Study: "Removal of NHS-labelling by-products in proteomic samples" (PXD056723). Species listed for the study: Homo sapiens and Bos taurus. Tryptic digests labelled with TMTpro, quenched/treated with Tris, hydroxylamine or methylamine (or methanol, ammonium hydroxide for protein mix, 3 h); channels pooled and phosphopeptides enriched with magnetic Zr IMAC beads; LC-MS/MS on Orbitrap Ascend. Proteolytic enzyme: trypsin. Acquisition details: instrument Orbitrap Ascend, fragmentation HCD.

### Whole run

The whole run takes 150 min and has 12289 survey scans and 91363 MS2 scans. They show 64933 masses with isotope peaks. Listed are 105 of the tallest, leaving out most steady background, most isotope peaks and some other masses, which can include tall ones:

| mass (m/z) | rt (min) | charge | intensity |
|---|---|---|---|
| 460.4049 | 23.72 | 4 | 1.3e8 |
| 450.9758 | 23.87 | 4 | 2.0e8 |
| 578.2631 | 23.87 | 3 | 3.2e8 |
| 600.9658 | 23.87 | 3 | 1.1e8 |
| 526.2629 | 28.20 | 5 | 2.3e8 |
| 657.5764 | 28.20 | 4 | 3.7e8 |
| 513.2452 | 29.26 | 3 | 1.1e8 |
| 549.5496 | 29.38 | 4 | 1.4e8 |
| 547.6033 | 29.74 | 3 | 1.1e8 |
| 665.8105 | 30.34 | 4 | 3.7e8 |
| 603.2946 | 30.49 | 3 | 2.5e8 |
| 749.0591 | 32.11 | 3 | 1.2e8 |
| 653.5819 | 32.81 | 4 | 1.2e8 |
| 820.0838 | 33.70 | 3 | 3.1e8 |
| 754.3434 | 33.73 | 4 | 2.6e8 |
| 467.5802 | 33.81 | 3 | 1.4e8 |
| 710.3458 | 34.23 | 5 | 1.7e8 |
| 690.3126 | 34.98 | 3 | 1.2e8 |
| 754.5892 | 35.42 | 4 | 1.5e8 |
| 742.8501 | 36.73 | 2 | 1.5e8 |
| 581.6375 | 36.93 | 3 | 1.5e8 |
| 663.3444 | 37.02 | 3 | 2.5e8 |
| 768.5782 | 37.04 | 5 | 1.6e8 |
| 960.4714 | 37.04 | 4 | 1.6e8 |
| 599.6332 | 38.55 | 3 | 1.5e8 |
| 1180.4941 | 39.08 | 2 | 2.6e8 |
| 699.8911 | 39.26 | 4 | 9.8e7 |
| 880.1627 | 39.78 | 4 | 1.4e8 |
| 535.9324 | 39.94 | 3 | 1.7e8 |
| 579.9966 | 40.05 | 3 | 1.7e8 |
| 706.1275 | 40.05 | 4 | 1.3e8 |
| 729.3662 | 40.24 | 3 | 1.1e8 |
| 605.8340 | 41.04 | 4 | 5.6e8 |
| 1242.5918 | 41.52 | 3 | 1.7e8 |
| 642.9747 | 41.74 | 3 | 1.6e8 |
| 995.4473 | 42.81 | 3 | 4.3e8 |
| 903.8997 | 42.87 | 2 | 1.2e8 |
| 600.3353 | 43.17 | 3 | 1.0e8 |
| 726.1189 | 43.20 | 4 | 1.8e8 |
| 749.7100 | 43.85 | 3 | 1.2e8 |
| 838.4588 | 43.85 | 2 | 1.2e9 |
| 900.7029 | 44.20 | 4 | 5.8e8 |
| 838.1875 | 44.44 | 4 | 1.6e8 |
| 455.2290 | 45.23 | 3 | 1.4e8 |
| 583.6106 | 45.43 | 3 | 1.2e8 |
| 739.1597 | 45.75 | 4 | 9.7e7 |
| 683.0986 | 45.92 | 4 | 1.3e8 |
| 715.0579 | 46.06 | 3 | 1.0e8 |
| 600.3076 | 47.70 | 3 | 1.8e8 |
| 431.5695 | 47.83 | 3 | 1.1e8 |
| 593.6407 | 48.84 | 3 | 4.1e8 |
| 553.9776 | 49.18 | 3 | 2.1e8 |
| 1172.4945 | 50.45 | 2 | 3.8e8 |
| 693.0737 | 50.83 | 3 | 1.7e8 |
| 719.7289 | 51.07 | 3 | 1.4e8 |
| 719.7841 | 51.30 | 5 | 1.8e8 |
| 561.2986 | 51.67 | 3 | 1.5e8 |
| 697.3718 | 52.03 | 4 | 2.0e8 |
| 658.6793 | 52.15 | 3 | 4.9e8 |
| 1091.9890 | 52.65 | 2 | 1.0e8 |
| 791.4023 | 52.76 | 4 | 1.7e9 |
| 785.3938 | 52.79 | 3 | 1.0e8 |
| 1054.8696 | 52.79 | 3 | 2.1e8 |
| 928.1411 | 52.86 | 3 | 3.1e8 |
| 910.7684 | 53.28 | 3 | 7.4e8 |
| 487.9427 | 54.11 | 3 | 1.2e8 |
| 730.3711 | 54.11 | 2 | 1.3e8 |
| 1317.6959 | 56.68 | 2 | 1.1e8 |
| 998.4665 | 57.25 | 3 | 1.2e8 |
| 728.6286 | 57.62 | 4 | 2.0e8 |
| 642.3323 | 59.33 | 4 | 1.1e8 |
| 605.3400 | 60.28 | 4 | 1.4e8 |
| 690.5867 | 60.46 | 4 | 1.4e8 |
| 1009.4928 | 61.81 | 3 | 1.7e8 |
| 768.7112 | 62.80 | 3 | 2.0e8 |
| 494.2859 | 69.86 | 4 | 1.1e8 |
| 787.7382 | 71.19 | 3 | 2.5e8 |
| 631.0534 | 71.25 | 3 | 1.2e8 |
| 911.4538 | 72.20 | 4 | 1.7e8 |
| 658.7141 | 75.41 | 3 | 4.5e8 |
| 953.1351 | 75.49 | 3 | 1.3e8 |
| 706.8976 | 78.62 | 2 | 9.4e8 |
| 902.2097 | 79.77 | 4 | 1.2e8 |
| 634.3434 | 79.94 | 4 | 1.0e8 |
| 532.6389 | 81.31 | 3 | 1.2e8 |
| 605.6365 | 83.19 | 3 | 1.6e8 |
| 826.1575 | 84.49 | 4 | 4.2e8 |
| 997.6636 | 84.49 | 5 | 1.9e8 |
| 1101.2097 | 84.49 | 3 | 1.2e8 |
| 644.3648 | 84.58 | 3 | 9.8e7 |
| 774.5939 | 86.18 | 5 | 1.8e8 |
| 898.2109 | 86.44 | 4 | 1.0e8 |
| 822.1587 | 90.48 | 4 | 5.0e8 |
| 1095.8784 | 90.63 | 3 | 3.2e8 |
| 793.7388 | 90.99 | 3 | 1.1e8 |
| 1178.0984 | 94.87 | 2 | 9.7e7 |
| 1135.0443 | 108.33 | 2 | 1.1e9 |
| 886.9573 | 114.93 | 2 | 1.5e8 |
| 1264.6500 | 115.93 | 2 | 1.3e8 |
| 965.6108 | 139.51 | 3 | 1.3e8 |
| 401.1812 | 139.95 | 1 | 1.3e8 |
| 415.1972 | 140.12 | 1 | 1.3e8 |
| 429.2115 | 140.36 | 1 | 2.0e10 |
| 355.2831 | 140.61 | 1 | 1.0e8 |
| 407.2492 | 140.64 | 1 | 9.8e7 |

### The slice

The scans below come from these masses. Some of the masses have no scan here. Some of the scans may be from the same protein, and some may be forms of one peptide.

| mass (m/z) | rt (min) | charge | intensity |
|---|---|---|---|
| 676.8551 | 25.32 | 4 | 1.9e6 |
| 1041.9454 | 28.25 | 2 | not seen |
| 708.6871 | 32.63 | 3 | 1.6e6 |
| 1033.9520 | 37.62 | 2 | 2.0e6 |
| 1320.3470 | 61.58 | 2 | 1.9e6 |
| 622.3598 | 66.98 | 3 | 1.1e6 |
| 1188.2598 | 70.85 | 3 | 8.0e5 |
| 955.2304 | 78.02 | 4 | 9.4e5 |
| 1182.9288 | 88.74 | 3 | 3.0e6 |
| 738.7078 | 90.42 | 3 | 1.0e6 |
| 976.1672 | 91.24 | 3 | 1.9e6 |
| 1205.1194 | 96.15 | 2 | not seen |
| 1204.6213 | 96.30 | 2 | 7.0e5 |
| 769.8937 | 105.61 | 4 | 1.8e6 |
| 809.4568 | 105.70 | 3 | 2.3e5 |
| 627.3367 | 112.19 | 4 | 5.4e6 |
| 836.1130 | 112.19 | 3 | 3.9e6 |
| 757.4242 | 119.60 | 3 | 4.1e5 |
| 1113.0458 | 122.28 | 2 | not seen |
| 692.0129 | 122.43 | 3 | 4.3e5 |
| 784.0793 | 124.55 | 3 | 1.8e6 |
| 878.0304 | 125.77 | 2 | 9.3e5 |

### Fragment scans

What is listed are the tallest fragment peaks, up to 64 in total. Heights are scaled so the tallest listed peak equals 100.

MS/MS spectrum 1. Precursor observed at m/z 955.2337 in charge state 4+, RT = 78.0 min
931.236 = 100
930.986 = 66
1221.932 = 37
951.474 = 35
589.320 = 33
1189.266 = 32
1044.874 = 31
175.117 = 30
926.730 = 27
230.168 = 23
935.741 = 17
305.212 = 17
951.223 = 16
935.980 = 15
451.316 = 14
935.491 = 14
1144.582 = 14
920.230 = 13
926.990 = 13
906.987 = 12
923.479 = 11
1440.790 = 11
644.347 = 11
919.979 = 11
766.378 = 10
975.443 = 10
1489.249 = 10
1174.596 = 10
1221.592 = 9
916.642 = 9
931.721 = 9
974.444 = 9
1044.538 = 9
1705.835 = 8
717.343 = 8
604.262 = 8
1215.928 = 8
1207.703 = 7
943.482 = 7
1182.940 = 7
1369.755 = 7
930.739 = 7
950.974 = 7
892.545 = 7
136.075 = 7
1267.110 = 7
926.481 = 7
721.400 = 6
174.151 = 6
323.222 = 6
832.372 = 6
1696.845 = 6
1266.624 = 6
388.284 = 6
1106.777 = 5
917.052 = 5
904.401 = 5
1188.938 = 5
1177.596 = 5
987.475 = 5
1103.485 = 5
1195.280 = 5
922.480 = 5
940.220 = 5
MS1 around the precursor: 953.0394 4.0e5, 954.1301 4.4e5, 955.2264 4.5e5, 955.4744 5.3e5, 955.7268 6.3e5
Assignments: 175.117 = y1 +R | 892.545 = y5 | 1369.755 = y9 | 1440.790 = y10 +A | 1044.538 = y23^3 | 644.347 = b7^2 | 766.378 = b9^2 +ED | 987.475 = b13^2 | 589.320 = b4-98 | 930.739 = p-98^4 | 950.974 = p-17^4 | 136.075 = Imm-Y | 305.212 = whole tag | 951.223 = p-17^4 13C | 951.474 = p-17^4 13C2 | 1044.874 = y23^3 13C
What it could be:
1. [TMTpro]-GGTS[Phospho]PAK[TMTpro]EDANQEMSSVAYSNLAVK[TMTpro]DR - likely, 80%
2. [TMTpro]-GGT[Phospho]SPAK[TMTpro]EDANQEMSSVAYSNLAVK[TMTpro]DR - long shot, 10%
Localization is not certain.
Protein: Cbp/p300-interacting transactivator 1 (CITED1, Q99966)

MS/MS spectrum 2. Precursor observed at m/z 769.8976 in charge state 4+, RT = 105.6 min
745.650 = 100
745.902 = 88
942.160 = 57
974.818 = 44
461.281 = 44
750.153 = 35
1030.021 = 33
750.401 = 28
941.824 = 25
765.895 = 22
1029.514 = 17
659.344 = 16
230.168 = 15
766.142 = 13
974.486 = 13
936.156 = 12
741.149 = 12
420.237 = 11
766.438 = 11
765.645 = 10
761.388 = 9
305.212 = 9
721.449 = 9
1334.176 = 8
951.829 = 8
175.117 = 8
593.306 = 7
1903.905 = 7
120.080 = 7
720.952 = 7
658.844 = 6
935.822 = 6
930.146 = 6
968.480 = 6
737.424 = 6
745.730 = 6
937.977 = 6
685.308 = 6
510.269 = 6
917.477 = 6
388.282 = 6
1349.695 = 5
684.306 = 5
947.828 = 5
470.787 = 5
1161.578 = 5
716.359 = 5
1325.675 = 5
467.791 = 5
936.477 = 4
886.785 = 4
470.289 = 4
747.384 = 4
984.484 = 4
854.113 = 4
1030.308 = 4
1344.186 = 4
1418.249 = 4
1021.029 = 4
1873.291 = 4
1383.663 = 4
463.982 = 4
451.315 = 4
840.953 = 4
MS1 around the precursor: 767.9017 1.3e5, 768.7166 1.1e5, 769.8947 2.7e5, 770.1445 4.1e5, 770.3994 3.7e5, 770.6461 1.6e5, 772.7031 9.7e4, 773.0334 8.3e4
Assignments: 175.117 = y1 +R | 684.306 = y5 | 658.844 = y8^2 +AK[TMTpro]E | 716.359 = y9^2 +D | 1029.514 = y15^2 | 420.237 = b1 +[TMTpro]-D | 510.269 = b3^2 +K[TMTpro]S[Phospho] | 461.281 = b3-98^2 | 593.306 = b5-18^2 | 750.401 = b8-17^2 | 120.080 = Imm-F | 305.212 = whole tag | 1030.021 = y15^2 13C
What it could be:
1. [TMTpro]-DK[TMTpro]S[Phospho]PSSLLEDAK[TMTpro]ETC[Carbamidomethyl]FTR - very likely, 90%
Protein: Tyrosine-protein kinase ABL2 (ABL2, P42684)

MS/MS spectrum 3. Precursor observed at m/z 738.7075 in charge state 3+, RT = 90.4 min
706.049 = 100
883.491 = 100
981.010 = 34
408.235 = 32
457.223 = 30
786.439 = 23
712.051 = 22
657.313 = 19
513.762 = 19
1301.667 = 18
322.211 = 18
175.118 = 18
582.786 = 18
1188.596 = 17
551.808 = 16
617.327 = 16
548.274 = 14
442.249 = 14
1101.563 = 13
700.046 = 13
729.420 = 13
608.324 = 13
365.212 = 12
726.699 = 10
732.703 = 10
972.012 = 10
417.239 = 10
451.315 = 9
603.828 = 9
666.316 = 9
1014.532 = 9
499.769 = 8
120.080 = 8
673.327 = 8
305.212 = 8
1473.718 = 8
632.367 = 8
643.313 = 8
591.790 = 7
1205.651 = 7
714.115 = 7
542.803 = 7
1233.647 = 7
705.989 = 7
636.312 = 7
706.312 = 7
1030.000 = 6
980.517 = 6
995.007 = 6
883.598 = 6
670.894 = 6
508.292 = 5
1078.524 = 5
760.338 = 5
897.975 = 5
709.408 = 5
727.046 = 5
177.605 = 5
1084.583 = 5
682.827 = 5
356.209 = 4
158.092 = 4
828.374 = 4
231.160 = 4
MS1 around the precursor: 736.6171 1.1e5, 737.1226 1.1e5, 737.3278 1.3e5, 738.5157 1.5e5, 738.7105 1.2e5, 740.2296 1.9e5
Assignments: 175.118 = y1 +R | 632.367 = y6 | 729.420 = y7 +P | 365.212 = y7^2 | 786.439 = y8 +G | 883.491 = y9 +P | 442.249 = y9^2 | 1014.532 = y10 +M | 1101.563 = y11 +S | 1188.596 = y12 +S | 1301.667 = y13 +L | 1473.718 = y15 +GD | 231.160 = b1^2 +[TMTpro]-R | 457.223 = b5^2 | 513.762 = b6^2 +L | 666.316 = b9^2 +SSM | 158.092 = y1-17 | 356.209 = y7-18^2 | 322.211 = b3-98^2 | 408.235 = b5-98^2 | 508.292 = b7-98^2 | 548.274 = b7-18^2 | 551.808 = b8-98^2 | 591.790 = b8-18^2 | 1233.647 = b9-98 | 617.327 = b9-98^2 | 657.313 = b9-18^2 | 706.049 = p-98^3 | 732.703 = p-18^3 | 305.212 = whole tag
What it could be:
1. [TMTpro]-RLS[Phospho]GDLSSMPGPGTLSVR - near certain, 99%
Protein: Carbohydrate-responsive element-binding protein (MLXIPL, Q9NP71)

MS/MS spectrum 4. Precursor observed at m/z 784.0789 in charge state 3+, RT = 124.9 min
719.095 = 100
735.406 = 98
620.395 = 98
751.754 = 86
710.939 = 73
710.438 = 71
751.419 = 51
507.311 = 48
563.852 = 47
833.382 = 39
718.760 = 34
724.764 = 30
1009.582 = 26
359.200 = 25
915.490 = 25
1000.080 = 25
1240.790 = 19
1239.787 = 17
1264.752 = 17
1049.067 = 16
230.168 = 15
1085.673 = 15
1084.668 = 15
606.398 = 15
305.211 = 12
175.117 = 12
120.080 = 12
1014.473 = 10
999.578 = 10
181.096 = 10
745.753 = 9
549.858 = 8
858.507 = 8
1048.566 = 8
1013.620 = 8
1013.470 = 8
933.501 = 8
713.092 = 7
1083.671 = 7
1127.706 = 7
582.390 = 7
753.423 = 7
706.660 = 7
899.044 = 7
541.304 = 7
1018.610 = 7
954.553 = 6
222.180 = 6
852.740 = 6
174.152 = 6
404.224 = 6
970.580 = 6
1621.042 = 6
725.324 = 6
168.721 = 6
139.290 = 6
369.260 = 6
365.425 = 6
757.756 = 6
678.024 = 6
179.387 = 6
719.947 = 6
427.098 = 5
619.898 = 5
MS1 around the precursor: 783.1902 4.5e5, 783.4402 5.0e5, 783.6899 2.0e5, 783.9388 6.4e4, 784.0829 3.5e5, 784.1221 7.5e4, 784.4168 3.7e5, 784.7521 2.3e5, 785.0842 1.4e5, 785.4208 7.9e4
Assignments: 175.117 = y1 +R | 359.200 = y3 +PS | 833.382 = y7 | 369.260 = b1^2 +[TMTpro]-K[TMTpro] | 1013.620 = b3 +FE | 507.311 = b3^2 | 563.852 = b4^2 +L | 1239.787 = b5 +L | 620.395 = b5^2 | 541.304 = y5-98 | 735.406 = y7-98 | 1013.470 = y9-98 | 725.324 = y12-17^2 | 710.438 = b7-98^2 | 751.419 = p-98^3 | 120.080 = Imm-F | 305.211 = whole tag | 710.939 = b7-98^2 13C | 751.754 = p-98^3 13C | 1240.790 = b5 13C
What it could be:
1. [TMTpro]-K[TMTpro]FELLPT[Phospho]PPLS[Phospho]PSR - near certain, 99%
Protein: Myc proto-oncogene protein (MYC, P01106) (or a close relative)

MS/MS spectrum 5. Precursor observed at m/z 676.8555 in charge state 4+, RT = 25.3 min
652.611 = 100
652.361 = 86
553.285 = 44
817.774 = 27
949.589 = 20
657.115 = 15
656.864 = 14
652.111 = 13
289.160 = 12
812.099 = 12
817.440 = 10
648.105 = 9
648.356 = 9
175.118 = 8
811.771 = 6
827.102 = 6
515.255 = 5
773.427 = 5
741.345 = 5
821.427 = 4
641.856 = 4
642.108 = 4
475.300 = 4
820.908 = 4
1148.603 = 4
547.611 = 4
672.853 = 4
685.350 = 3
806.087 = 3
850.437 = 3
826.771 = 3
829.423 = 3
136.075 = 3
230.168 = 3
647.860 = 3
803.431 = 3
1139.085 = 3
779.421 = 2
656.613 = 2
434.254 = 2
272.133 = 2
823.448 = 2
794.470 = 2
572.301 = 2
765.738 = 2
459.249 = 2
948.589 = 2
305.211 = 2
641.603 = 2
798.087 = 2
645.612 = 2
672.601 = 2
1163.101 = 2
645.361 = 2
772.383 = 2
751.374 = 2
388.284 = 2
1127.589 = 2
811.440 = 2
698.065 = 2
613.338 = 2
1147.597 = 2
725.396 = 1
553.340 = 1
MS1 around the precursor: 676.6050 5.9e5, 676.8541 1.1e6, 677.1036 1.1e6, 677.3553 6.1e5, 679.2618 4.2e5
Assignments: 175.118 = y1 +R | 289.160 = y2 +N | 515.255 = y4 +PE | 741.345 = y6 +PE | 829.423 = y14^2 | 553.285 = y14^3 | 434.254 = b1 +[TMTpro]-E | 806.087 = b15^3 | 272.133 = y2-17 | 772.383 = y13-17^2 | 820.908 = y14-17^2 | 949.589 = b3-98 | 475.300 = b3-98^2 | 1127.589 = b4-17 | 803.431 = b8-17^2 | 652.361 = p-98^4 | 672.601 = p-17^4 | 305.211 = whole tag | 652.611 = p-98^4 13C | 672.853 = p-17^4 13C
What it could be:
1. [TMTpro]-EK[TMTpro]T[Phospho]PPRPQGQRPEPENR - very likely, 90%
Protein: E3 ubiquitin-protein ligase RNF185 (RNF185, Q96GF1)

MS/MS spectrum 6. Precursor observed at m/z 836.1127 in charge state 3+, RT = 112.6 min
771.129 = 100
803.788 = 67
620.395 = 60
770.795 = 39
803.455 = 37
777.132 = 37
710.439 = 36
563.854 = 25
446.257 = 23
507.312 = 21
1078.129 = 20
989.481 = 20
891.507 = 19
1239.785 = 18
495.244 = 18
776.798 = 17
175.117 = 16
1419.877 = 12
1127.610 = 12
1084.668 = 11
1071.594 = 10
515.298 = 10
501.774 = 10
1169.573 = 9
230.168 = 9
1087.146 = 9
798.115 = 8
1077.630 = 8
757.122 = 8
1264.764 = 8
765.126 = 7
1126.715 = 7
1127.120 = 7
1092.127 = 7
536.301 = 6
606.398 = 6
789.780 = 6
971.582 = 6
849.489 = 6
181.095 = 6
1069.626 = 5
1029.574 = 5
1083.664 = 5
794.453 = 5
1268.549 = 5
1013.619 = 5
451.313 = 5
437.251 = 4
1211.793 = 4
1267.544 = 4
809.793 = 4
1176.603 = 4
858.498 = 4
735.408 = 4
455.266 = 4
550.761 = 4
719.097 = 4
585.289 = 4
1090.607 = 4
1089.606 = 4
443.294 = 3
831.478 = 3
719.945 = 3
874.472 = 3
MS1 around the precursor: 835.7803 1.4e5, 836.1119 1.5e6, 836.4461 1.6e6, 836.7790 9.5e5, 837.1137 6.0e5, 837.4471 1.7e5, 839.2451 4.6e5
Against scan 4, the neutral mass is about 156.10 Da heavier. The peaks in common include that scan's b3, b3^2, b4^2, b5, b5^2 and y1. Moved by the same mass: that scan's y3 to 515.298 (y4 here), y7 to 989.481 (y8 here).
Assignments: 175.117 = y1 +R | 515.298 = y4 +PSR | 989.481 = y8 | 495.244 = y8^2 | 1267.544 = y10 +PT[Phospho] | 1013.619 = b3 +[TMTpro]-K[TMTpro]FE | 507.312 = b3^2 | 563.854 = b4^2 +L | 1239.785 = b5 +L | 620.395 = b5^2 | 794.453 = y7-98 | 891.507 = y8-98 | 446.257 = y8-98^2 | 1169.573 = y10-98 | 585.289 = y10-98^2 | 1419.877 = b7-98 | 710.439 = b7-98^2 | 1211.793 = a5 | 803.455 = p-98^3 | 803.788 = p-98^3 13C | 1268.549 = y10 13C
What it could be:
1. [TMTpro]-K[TMTpro]FELLPT[Phospho]PPLS[Phospho]PSRR - likely, 80%
2. [TMTpro]-K[TMTpro]FELLPT[Phospho]PPLSPS[Phospho]RR - long shot, 15%
Localization is not certain.
Protein: Myc proto-oncogene protein (MYC, P01106)

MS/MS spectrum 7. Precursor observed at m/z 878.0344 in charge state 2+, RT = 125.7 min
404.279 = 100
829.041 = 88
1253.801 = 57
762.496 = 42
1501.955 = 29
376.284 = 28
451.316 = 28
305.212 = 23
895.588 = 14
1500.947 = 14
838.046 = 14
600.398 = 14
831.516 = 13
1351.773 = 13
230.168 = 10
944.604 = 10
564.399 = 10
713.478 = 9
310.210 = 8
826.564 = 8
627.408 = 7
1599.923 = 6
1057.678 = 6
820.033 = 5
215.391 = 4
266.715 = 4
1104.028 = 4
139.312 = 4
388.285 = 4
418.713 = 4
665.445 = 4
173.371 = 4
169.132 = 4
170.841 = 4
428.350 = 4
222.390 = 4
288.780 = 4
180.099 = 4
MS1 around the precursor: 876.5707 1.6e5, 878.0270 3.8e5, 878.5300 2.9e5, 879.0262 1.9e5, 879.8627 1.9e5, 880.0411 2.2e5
Assignments: 451.316 = y1 +K[TMTpro] | 564.399 = y2 +L | 665.445 = y3 +T | 762.496 = y4 +P | 1351.773 = y9 | 404.279 = b1 +[TMTpro]-V | 600.398 = b3 +PV | 713.478 = b4 +L | 826.564 = b5 +I | 831.516 = y5-98 | 944.604 = y6-98 | 1057.678 = y7-98 | 1253.801 = y9-98 | 627.408 = y9-98^2 | 895.588 = b6-98 | 376.284 = a1 | 829.041 = p-98^2 | 310.210 = internal PVL | 305.212 = whole tag
What it could be:
1. [TMTpro]-VPVLIS[Phospho]PTLK[TMTpro] - near certain, 99%
Protein: Tyrosine-protein kinase ABL2 (ABL2, P42684)

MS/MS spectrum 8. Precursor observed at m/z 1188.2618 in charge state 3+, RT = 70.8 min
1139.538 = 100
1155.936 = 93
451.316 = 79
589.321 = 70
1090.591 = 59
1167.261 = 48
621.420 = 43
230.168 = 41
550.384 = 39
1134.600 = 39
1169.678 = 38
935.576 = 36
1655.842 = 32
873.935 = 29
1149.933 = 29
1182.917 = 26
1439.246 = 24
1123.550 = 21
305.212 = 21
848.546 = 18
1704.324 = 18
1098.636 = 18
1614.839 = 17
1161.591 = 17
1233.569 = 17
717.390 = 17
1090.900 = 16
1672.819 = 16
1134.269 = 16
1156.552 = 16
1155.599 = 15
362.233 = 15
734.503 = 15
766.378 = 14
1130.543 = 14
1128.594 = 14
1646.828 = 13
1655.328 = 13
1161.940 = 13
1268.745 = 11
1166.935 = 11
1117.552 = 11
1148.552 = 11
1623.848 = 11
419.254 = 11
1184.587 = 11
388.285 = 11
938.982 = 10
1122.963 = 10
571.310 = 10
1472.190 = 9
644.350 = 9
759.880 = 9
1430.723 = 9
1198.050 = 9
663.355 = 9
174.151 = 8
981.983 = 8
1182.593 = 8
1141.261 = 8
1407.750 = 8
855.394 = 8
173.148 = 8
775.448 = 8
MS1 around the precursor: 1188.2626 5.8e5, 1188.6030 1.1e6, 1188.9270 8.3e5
Assignments: 451.316 = y1 +K[TMTpro] | 550.384 = y2 +V | 621.420 = y3 +A | 734.503 = y4 +L | 848.546 = y5 +N | 935.576 = y6 +S | 1098.636 = y7 +Y | 1169.678 = y8 +A | 1268.745 = y9 +V | 362.233 = b1 +[TMTpro]-G | 419.254 = b2 +G | 855.394 = b6 | 644.350 = b7^2 +K[TMTpro] | 766.378 = b9^2 +ED | 589.321 = b4-98 | 717.390 = b9-98^2 | 1148.552 = b17-98^2 | 1155.599 = p-98^3 | 1182.593 = p-17^3 | 305.212 = whole tag | 1182.917 = p-17^3 13C
What it could be:
1. [TMTpro]-GGTS[Phospho]PAK[TMTpro]EDANQEM[Oxidation]SSVAYSNLAVK[TMTpro] - very likely, 90%
2. [TMTpro]-GGT[Phospho]SPAK[TMTpro]EDANQEM[Oxidation]SSVAYSNLAVK[TMTpro] - long shot, 5%
Localization is not certain.
Protein: Cbp/p300-interacting transactivator 1 (CITED1, Q99966)

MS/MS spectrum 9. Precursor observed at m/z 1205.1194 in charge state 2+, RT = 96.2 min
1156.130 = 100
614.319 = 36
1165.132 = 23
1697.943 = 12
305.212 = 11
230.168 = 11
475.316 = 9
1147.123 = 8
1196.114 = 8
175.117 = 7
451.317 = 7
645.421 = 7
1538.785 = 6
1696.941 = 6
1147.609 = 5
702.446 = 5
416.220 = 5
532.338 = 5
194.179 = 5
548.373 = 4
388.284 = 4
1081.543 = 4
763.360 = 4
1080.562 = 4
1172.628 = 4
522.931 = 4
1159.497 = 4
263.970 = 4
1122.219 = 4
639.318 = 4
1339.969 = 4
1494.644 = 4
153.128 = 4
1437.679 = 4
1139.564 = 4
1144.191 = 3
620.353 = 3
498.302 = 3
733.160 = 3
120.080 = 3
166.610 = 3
Assignments: 175.117 = y1 +R | 416.220 = y4 +GPS | 614.319 = y6 +PT | 475.316 = b2 +[TMTpro]-GL | 532.338 = b3 +G | 645.421 = b4 +L | 702.446 = b5 +G | 1080.562 = y11-98 | 1696.941 = b15-98 | 1196.114 = p-17^2 | 305.212 = whole tag | 1697.943 = b15-98 13C
What it could be:
1. [TMTpro]-GLGLGANLTEAQALT[Phospho]PTGPSR isolated at M+1 - very likely, 85%
Protein: G-patch domain and KOW motifs-containing protein (GPKOW, Q92917)

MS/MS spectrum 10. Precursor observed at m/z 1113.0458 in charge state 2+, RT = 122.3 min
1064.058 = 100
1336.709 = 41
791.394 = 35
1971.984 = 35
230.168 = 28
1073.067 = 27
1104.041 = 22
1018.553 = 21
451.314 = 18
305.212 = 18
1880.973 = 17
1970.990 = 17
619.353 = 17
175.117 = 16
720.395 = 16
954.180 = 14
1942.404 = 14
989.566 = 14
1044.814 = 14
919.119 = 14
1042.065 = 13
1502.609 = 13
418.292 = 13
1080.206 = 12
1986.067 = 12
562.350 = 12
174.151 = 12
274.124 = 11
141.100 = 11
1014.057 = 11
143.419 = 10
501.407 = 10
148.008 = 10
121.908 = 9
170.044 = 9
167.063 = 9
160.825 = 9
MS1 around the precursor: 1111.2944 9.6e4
Assignments: 175.117 = y1 +R | 619.353 = y5 | 720.395 = y6 +T | 989.566 = y9 +VAV | 1336.709 = y12 +PSY | 562.350 = b3 +[TMTpro]-SGL | 791.394 = b5-98 | 1064.058 = p-98^2 | 1104.041 = p-18^2 | 305.212 = whole tag
What it could be:
1. [TMTpro]-SGLC[Carbamidomethyl]S[Phospho]PSYVAVTPFSLR - very likely, 90%
Protein: Myc proto-oncogene protein (MYC, P01106)

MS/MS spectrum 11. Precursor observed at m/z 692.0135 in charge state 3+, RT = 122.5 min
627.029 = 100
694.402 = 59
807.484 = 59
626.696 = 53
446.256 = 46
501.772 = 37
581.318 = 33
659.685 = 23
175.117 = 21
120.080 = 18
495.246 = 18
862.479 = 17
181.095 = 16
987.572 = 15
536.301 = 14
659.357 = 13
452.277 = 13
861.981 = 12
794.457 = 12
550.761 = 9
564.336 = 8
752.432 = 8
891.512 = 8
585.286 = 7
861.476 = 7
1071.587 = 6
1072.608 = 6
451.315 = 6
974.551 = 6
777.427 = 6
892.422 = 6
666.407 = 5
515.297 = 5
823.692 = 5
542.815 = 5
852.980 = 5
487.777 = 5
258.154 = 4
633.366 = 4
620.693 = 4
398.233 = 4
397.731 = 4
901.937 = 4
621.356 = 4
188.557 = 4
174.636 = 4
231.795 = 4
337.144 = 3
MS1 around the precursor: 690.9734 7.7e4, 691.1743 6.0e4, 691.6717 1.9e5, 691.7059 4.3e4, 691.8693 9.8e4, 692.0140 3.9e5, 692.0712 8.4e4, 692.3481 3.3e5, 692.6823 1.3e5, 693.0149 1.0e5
Assignments: 175.117 = y1 +R | 515.297 = y4 +PSR | 258.154 = y4^2 | 892.422 = y7 +PLS[Phospho] | 495.246 = y8^2 +P | 452.277 = b1 +[TMTpro]-F | 581.318 = b2 +E | 694.402 = b3 +L | 807.484 = b4 +L | 794.457 = y7-98 | 397.731 = y7-98^2 | 891.512 = y8-98 | 446.256 = y8-98^2 | 585.286 = y10-98^2 | 987.572 = b6-98 | 666.407 = a3 | 659.357 = p-98^3 | 120.080 = Imm-F | 398.233 = y7-98^2 13C | 659.685 = p-98^3 13C
What it could be:
1. [TMTpro]-FELLPT[Phospho]PPLS[Phospho]PSRR - very likely, 95%
Protein: Myc proto-oncogene protein (MYC, P01106)

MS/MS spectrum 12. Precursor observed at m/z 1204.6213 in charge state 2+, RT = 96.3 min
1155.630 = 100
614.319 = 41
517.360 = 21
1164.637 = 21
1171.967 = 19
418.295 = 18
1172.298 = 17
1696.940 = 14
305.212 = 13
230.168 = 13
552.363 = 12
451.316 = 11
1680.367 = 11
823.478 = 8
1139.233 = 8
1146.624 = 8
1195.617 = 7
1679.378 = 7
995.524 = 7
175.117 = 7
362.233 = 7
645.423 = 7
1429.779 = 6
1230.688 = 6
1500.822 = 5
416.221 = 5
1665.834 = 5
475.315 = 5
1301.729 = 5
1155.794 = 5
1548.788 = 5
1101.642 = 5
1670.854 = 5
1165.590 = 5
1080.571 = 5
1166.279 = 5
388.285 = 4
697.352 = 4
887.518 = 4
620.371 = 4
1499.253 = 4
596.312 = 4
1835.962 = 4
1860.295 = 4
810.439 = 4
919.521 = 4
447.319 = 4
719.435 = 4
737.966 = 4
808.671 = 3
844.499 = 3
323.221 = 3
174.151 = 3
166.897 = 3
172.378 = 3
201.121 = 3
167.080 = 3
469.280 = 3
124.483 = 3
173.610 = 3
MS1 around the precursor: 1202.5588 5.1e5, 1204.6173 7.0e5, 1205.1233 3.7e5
Assignments: 175.117 = y1 +R | 416.221 = y4 +GPS | 614.319 = y6 +PT | 362.233 = b1 +[TMTpro]-G | 475.315 = b2 +L | 645.423 = b4 +GL | 887.518 = b7 +GAN | 1101.642 = b9 +LT | 1230.688 = b10 +E | 1301.729 = b11 +A | 1429.779 = b12 +Q | 1500.822 = b13 +A | 596.312 = y6-18 | 697.352 = y7-98 | 810.439 = y8-98 | 1080.571 = y11-98 | 1665.834 = y17-98 | 1835.962 = y19-98 | 1696.940 = b15-98 | 447.319 = a2 | 1155.630 = p-98^2 | 1195.617 = p-18^2 | 305.212 = whole tag
What it could be:
1. [TMTpro]-GLGLGANLTEAQALT[Phospho]PTGPSR - near certain, 99%
Protein: G-patch domain and KOW motifs-containing protein (GPKOW, Q92917)

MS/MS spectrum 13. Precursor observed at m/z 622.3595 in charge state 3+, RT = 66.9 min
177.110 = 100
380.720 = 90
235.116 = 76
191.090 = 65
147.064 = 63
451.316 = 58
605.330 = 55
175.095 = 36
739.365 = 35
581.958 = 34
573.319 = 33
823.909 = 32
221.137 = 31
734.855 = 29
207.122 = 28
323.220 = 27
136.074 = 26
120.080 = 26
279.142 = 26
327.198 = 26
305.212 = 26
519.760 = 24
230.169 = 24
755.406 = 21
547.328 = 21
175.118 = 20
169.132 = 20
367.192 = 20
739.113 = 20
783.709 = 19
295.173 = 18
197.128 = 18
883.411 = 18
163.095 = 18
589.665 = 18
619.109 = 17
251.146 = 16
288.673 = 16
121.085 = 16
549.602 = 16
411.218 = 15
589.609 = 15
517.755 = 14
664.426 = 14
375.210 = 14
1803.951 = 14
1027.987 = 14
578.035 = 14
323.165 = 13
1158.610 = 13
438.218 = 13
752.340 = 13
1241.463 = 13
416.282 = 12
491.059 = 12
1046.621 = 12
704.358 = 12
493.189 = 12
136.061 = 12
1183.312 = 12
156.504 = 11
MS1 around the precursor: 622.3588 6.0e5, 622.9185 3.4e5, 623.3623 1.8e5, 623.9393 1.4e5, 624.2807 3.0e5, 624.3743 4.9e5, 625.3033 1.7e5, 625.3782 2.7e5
Assignments: no assignments
What it could be: unassigned

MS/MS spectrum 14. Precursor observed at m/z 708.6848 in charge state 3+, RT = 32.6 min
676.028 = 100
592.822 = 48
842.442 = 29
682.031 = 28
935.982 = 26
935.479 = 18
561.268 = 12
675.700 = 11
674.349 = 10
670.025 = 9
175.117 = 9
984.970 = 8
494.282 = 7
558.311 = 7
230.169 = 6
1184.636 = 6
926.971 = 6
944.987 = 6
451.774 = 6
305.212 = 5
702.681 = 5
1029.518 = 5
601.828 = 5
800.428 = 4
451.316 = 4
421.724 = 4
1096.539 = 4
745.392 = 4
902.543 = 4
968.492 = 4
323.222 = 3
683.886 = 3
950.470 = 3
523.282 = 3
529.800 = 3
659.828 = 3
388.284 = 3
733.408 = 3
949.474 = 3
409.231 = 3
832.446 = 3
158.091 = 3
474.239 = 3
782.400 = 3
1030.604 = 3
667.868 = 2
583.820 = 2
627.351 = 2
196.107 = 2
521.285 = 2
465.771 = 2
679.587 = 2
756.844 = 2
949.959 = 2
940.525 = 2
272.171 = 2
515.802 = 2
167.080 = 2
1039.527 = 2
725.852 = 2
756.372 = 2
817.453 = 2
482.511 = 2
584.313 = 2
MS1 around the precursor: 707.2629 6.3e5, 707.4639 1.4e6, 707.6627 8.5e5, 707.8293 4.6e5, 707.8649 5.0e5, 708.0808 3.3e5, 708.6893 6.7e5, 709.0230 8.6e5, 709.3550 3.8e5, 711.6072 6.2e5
Assignments: 175.117 = y1 +R | 474.239 = y5 | 561.268 = y6 +S | 674.349 = y7 +L | 745.392 = y8 +A | 842.442 = y9 +P | 421.724 = y9^2 | 817.453 = b7 | 409.231 = b7^2 | 465.771 = b8^2 +L | 494.282 = b9^2 +G | 529.800 = b10^2 +A | 558.311 = b11^2 +G | 725.852 = b14^2 +S[Phospho]PA | 782.400 = b15^2 +L | 158.091 = y1-17 | 968.492 = y11-98 | 1039.527 = y12-98 | 1096.539 = y13-98 | 800.428 = b7-17 | 521.285 = b10-17^2 | 1184.636 = b12-98 | 592.822 = b12-98^2 | 733.408 = b15-98^2 | 676.028 = p-98^3 | 702.681 = p-18^3 | 305.212 = whole tag
What it could be:
1. [TMTpro]-RAGGGGGLGAGS[Phospho]PALSGGQGR - near certain, 99%
Protein: Ras-related protein Rab-12 (RAB12, Q6IQ22)

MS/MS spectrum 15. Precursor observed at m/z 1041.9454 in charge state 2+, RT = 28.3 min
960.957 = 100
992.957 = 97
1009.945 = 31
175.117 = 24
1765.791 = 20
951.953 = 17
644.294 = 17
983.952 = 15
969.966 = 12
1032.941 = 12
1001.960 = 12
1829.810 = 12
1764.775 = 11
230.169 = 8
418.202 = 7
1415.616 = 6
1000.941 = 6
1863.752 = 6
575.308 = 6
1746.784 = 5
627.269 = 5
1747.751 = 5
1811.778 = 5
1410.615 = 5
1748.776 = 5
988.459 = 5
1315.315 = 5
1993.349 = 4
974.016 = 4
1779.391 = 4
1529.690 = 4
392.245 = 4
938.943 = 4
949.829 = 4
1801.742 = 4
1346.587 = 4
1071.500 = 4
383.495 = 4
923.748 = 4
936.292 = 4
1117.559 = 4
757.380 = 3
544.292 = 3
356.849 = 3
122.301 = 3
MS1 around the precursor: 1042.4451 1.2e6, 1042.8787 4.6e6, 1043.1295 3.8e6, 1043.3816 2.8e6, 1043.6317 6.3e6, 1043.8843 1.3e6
Assignments: 175.117 = y1 +R | 418.202 = y3 +QD | 644.294 = y5 +PE | 757.380 = y6 +L | 988.459 = y9 +SSG | 1410.615 = y13 | 392.245 = b1 +[TMTpro]-S | 627.269 = y5-17 | 1071.500 = y10-64 | 575.308 = b3-98 | 992.957 = p-98^2 | 1009.945 = p-64^2 | 1032.941 = p-18^2
What it could be:
1. [TMTpro]-SNS[Phospho]TSSM[Oxidation]SSGLPEQDR - very likely, 85%
Protein: Tyrosine-protein kinase ABL2 (ABL2, P42684)

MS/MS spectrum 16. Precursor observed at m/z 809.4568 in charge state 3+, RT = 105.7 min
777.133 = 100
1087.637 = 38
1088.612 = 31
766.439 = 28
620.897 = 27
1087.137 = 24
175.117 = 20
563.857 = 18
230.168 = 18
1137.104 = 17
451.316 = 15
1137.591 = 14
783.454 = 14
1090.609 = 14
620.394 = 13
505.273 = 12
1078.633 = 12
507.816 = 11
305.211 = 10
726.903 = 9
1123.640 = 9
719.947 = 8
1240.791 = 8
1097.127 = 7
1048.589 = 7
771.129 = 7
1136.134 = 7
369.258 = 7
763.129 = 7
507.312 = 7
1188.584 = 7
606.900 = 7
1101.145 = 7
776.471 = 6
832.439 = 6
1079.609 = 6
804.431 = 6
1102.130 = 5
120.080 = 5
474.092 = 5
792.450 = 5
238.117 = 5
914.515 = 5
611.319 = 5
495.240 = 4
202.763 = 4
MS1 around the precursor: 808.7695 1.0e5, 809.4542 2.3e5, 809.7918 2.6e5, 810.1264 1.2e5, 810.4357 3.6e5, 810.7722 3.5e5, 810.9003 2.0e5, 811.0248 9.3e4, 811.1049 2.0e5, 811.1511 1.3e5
Assignments: 175.117 = y1 +R | 495.240 = y8^2 | 369.258 = b1^2 +[TMTpro]-K[TMTpro] | 507.312 = b3^2 +FE | 563.857 = b4^2 +L | 620.394 = b5^2 +L | 1048.589 = b13^2 | 120.080 = Imm-F | 305.211 = whole tag
What it could be:
1. [TMTpro]-K[TMTpro]FELLPTPPLS[Phospho]PSRR - toss-up, 45%
2. [TMTpro]-K[TMTpro]FELLPTPPLSPS[Phospho]RR - toss-up, 40%
3. [TMTpro]-K[TMTpro]FELLPT[Phospho]PPLSPSRR - long shot, 5%
Localization is not certain.
Protein: Myc proto-oncogene protein (MYC, P01106)

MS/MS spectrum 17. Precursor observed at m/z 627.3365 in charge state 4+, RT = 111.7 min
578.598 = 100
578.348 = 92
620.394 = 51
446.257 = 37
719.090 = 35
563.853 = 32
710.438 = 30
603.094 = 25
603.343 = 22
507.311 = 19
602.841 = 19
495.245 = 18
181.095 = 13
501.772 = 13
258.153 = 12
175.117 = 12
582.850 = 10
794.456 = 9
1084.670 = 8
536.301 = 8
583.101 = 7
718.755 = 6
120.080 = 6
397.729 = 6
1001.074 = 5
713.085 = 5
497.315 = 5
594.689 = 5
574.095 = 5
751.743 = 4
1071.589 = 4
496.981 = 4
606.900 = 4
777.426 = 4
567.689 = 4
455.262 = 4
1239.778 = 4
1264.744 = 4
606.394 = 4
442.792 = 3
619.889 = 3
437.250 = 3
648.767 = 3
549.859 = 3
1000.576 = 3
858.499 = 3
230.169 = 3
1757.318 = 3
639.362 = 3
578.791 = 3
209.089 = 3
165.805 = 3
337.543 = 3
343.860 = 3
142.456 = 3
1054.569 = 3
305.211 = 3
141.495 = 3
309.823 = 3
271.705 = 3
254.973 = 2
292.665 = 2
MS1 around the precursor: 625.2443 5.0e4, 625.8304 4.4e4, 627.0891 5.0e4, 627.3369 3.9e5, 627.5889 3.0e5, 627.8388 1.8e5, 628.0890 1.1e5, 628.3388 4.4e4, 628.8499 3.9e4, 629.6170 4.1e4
Relative to scan 4, this peptide measures about 156.10 Da heavier. The peaks in common include that scan's b3^2, b4^2, b5, b5^2 and y1.
Assignments: 175.117 = y1 +R | 258.153 = y4^2 +PSR | 495.245 = y8^2 | 442.792 = b2^2 +[TMTpro]-K[TMTpro]F | 507.311 = b3^2 +E | 563.853 = b4^2 +L | 1239.778 = b5 +L | 620.394 = b5^2 | 292.665 = y5-98^2 | 794.456 = y7-98 | 397.729 = y7-98^2 | 446.257 = y8-98^2 | 710.438 = b7-98^2 | 602.841 = p-98^4 | 120.080 = Imm-F | 305.211 = whole tag | 603.094 = p-98^4 13C | 603.343 = p-98^4 13C2
What it could be:
1. [TMTpro]-K[TMTpro]FELLPT[Phospho]PPLS[Phospho]PSRR - very likely, 95%
Protein: Myc proto-oncogene protein (MYC, P01106)

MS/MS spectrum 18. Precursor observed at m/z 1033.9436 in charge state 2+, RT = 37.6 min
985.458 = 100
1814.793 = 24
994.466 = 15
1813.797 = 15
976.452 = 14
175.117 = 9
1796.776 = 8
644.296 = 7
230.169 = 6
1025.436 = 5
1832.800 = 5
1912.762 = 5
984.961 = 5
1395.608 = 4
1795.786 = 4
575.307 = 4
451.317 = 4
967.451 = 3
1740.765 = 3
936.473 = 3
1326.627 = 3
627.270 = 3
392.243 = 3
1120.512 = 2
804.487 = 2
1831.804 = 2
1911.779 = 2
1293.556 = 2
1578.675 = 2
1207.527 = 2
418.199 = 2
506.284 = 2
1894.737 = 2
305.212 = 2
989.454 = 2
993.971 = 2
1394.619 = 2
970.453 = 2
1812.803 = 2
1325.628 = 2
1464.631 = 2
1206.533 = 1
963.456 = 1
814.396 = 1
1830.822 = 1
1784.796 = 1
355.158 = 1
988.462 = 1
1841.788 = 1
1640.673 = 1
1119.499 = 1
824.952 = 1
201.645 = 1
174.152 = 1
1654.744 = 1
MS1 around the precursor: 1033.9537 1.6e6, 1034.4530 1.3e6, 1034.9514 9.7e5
Compared with scan 15, the neutral mass is about 16.00 Da lighter. Recurring here: scan 15's b1, y1, y3, y5 and y9. Shifted by that mass: that scan's y13 to 1394.619.
Assignments: 175.117 = y1 +R | 418.199 = y3 +QD | 644.296 = y5 +PE | 814.396 = y7 +GL | 988.462 = y9 +SS | 1119.499 = y10 +M | 1206.533 = y11 +S | 1293.556 = y12 +S | 1394.619 = y13 +T | 392.243 = b1 +[TMTpro]-S | 506.284 = b2 +N | 627.270 = y5-17 | 970.453 = y9-18 | 575.307 = b3-98 | 1325.628 = b11-98 | 984.961 = p-98^2 | 1025.436 = p-17^2 | 305.212 = whole tag
What it could be:
1. [TMTpro]-SNS[Phospho]TSSMSSGLPEQDR - very likely, 95%
Protein: Tyrosine-protein kinase ABL2 (ABL2, P42684)

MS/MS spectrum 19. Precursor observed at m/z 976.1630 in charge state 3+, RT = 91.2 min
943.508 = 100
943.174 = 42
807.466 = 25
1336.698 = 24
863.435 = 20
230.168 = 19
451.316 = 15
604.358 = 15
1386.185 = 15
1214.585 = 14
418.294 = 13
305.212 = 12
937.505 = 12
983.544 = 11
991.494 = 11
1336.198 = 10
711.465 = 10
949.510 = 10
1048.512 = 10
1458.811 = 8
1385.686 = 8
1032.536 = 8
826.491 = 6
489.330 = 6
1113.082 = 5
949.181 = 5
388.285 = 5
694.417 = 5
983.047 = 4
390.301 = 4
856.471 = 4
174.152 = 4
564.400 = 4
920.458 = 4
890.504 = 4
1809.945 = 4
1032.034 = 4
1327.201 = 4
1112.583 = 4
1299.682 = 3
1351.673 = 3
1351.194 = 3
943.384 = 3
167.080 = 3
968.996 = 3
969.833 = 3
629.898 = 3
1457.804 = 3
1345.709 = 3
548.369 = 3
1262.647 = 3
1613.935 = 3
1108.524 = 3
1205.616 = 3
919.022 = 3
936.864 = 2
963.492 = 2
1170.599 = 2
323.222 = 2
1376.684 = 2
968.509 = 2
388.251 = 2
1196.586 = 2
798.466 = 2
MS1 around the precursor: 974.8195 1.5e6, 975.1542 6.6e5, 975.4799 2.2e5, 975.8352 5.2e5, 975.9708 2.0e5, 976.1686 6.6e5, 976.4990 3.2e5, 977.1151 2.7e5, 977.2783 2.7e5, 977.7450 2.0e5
Assignments: 451.316 = y1 +K[TMTpro] | 564.400 = y2 +L | 711.465 = y3 +F | 826.491 = y4 +D | 629.898 = y5^2 +K[TMTpro] | 694.417 = y6^2 +E | 1613.935 = y8 +PE | 807.466 = y8^2 | 1032.034 = y13^2 | 418.294 = b1 +[TMTpro]-L | 489.330 = b2 +A | 604.358 = b3 +D | 863.435 = b6 +SGD | 920.458 = b7 +G | 991.494 = b8 +A | 1048.512 = b9 +G | 798.466 = y8-18^2 | 890.504 = y10-98^2 | 983.047 = y13-98^2 | 1112.583 = y16-98^2 | 1205.616 = y18-98^2 | 1214.585 = b11-98 | 390.301 = a1 | 963.492 = a8 | 943.174 = p-98^3 | 969.833 = p-18^3 | 305.212 = whole tag | 943.508 = p-98^3 13C | 983.544 = y13-98^2 13C | 1032.536 = y13^2 13C | 1113.082 = y16-98^2 13C
What it could be:
1. [TMTpro]-LADSGDGAGPS[Phospho]PEEK[TMTpro]DFLK[TMTpro] isolated at M+1 - near certain, 99%
Protein: G-patch domain and KOW motifs-containing protein (GPKOW, Q92917)

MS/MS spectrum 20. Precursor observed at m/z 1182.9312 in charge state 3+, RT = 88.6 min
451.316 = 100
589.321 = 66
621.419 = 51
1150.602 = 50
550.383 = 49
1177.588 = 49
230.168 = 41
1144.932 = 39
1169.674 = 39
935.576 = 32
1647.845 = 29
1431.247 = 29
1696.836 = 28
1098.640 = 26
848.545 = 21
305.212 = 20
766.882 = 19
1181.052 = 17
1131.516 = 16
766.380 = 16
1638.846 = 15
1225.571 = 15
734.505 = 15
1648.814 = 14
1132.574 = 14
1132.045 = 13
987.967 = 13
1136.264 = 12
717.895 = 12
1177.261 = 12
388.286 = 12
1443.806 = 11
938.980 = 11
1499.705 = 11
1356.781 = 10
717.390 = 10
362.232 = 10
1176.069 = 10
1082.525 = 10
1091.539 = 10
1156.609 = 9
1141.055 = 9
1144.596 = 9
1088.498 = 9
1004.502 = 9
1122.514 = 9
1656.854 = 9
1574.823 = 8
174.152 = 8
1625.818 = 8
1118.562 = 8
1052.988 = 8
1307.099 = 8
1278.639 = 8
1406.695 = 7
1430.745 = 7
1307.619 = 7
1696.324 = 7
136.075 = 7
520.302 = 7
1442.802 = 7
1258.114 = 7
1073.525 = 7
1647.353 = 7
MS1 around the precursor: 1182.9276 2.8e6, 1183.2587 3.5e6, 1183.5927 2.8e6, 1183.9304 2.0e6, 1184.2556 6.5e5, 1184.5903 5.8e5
Compared with scan 8, this peptide measures about 15.99 Da lighter. Shared peaks include scan 8's y1, y2, y3, y4, y5, y6, y7 and y8.
Assignments: 451.316 = y1 +K[TMTpro] | 550.383 = y2 +V | 621.419 = y3 +A | 734.505 = y4 +L | 848.545 = y5 +N | 935.576 = y6 +S | 1098.640 = y7 +Y | 1169.674 = y8 +A | 1442.802 = y11 +SSV | 1430.745 = y21^2 | 362.232 = b1 +[TMTpro]-G | 520.302 = b3 +GT | 766.380 = b9^2 | 1052.988 = b14^2 | 589.321 = b4-98 | 717.390 = b9-98^2 | 1177.261 = p-17^3 | 136.075 = Imm-Y | 305.212 = whole tag | 717.895 = b9-98^2 13C | 766.882 = b9^2 13C | 1177.588 = p-17^3 13C | 1443.806 = y11 13C
What it could be:
1. [TMTpro]-GGTS[Phospho]PAK[TMTpro]EDANQEMSSVAYSNLAVK[TMTpro] - near certain, 99%
Protein: Cbp/p300-interacting transactivator 1 (CITED1, Q99966)

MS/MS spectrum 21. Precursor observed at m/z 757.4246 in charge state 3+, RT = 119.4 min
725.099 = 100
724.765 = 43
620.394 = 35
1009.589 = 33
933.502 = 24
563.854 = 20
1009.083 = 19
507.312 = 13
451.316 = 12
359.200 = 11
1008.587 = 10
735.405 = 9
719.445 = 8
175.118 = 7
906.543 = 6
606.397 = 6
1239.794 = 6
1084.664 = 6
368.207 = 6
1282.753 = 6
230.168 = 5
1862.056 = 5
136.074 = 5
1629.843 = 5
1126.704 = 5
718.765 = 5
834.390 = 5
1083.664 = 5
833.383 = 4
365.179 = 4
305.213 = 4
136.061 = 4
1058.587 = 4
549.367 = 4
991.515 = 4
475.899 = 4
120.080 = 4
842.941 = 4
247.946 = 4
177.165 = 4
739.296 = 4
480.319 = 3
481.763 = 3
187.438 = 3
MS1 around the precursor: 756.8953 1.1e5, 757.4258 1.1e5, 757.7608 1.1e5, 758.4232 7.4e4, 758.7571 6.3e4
Compared with scan 4, this peptide measures about 79.96 Da lighter. Recurring here: scan 4's b3^2, b4^2, b5, b5^2, y1, y3 and y7.
Assignments: 175.118 = y1 +R | 359.200 = y3 +PS | 833.383 = y7 | 507.312 = b3^2 +[TMTpro]-K[TMTpro]FE | 1126.704 = b4 +L | 563.854 = b4^2 | 1239.794 = b5 +L | 620.394 = b5^2 | 719.445 = b7^2 +PT | 735.405 = y7-98 | 368.207 = y7-98^2 | 933.502 = y9-98 | 724.765 = p-98^3 | 120.080 = Imm-F | 305.213 = whole tag | 725.099 = p-98^3 13C | 834.390 = y7 13C
What it could be:
1. [TMTpro]-K[TMTpro]FELLPTPPLS[Phospho]PSR - very likely, 90%
Protein: Myc proto-oncogene protein (MYC, P01106) (or a close relative)

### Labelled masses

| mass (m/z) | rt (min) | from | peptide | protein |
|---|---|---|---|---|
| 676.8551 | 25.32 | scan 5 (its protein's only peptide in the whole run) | [TMTpro]-EK[TMTpro]T[Phospho]PPRPQGQRPEPENR | RNF185 (rests on one peptide) |
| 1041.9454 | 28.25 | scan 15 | [TMTpro]-SNS[Phospho]TSSM[Oxidation]SSGLPEQDR | ABL2 |
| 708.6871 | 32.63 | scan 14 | [TMTpro]-RAGGGGGLGAGS[Phospho]PALSGGQGR | RAB12 |
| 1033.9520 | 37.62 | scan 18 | [TMTpro]-SNS[Phospho]TSSMSSGLPEQDR | ABL2 |
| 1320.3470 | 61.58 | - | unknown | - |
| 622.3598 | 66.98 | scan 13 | unknown | - |
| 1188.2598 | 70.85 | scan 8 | [TMTpro]-GGTS[Phospho]PAK[TMTpro]EDANQEM[Oxidation]SSVAYSNLAVK[TMTpro] (site uncertain) | CITED1 |
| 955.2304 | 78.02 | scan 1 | [TMTpro]-GGTS[Phospho]PAK[TMTpro]EDANQEMSSVAYSNLAVK[TMTpro]DR (site uncertain) | CITED1 |
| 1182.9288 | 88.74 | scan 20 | [TMTpro]-GGTS[Phospho]PAK[TMTpro]EDANQEMSSVAYSNLAVK[TMTpro] | CITED1 |
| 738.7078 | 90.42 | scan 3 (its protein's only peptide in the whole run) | [TMTpro]-RLS[Phospho]GDLSSMPGPGTLSVR | MLXIPL (rests on one peptide) |
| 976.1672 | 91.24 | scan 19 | [TMTpro]-LADSGDGAGPS[Phospho]PEEK[TMTpro]DFLK[TMTpro] isolated at M+1 | GPKOW |
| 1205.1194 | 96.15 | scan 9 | [TMTpro]-GLGLGANLTEAQALT[Phospho]PTGPSR isolated at M+1 | GPKOW |
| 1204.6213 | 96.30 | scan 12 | [TMTpro]-GLGLGANLTEAQALT[Phospho]PTGPSR | GPKOW |
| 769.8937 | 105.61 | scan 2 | [TMTpro]-DK[TMTpro]S[Phospho]PSSLLEDAK[TMTpro]ETC[Carbamidomethyl]FTR | ABL2 |
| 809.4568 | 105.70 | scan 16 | [TMTpro]-K[TMTpro]FELLPTPPLS[Phospho]PSRR (site uncertain) | MYC |
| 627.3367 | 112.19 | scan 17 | [TMTpro]-K[TMTpro]FELLPT[Phospho]PPLS[Phospho]PSRR | MYC |
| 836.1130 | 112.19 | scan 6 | [TMTpro]-K[TMTpro]FELLPT[Phospho]PPLS[Phospho]PSRR (site uncertain) | MYC |
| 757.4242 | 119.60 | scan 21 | [TMTpro]-K[TMTpro]FELLPTPPLS[Phospho]PSR | MYC (or a close relative) |
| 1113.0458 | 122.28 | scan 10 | [TMTpro]-SGLC[Carbamidomethyl]S[Phospho]PSYVAVTPFSLR | MYC |
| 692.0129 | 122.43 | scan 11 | [TMTpro]-FELLPT[Phospho]PPLS[Phospho]PSRR | MYC |
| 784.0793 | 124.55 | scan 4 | [TMTpro]-K[TMTpro]FELLPT[Phospho]PPLS[Phospho]PSR | MYC (or a close relative) |
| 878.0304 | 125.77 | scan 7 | [TMTpro]-VPVLIS[Phospho]PTLK[TMTpro] | ABL2 |

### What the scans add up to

- Scans 1, 8 and 20: 2 peptides of Cbp/p300-interacting transactivator 1 (CITED1, Q99966). These scans cover residues 13-39 of its 193 residues.
- Scans 2, 7, 15 and 18: 3 peptides of Tyrosine-protein kinase ABL2 (ABL2, P42684). These scans cover residues 629-646, 781-796 and 931-940 of its 1182 residues.
- Scans 4, 6, 10, 11, 16, 17 and 21: 4 peptides of Myc proto-oncogene protein (MYC, P01106). These scans cover residues 67-98 of its 454 residues. 1 of the peptides could also come from a close relative.
- Scans 9, 12 and 19: 2 peptides of G-patch domain and KOW motifs-containing protein (GPKOW, Q92917). These scans cover residues 32-50 and 202-222 of its 476 residues.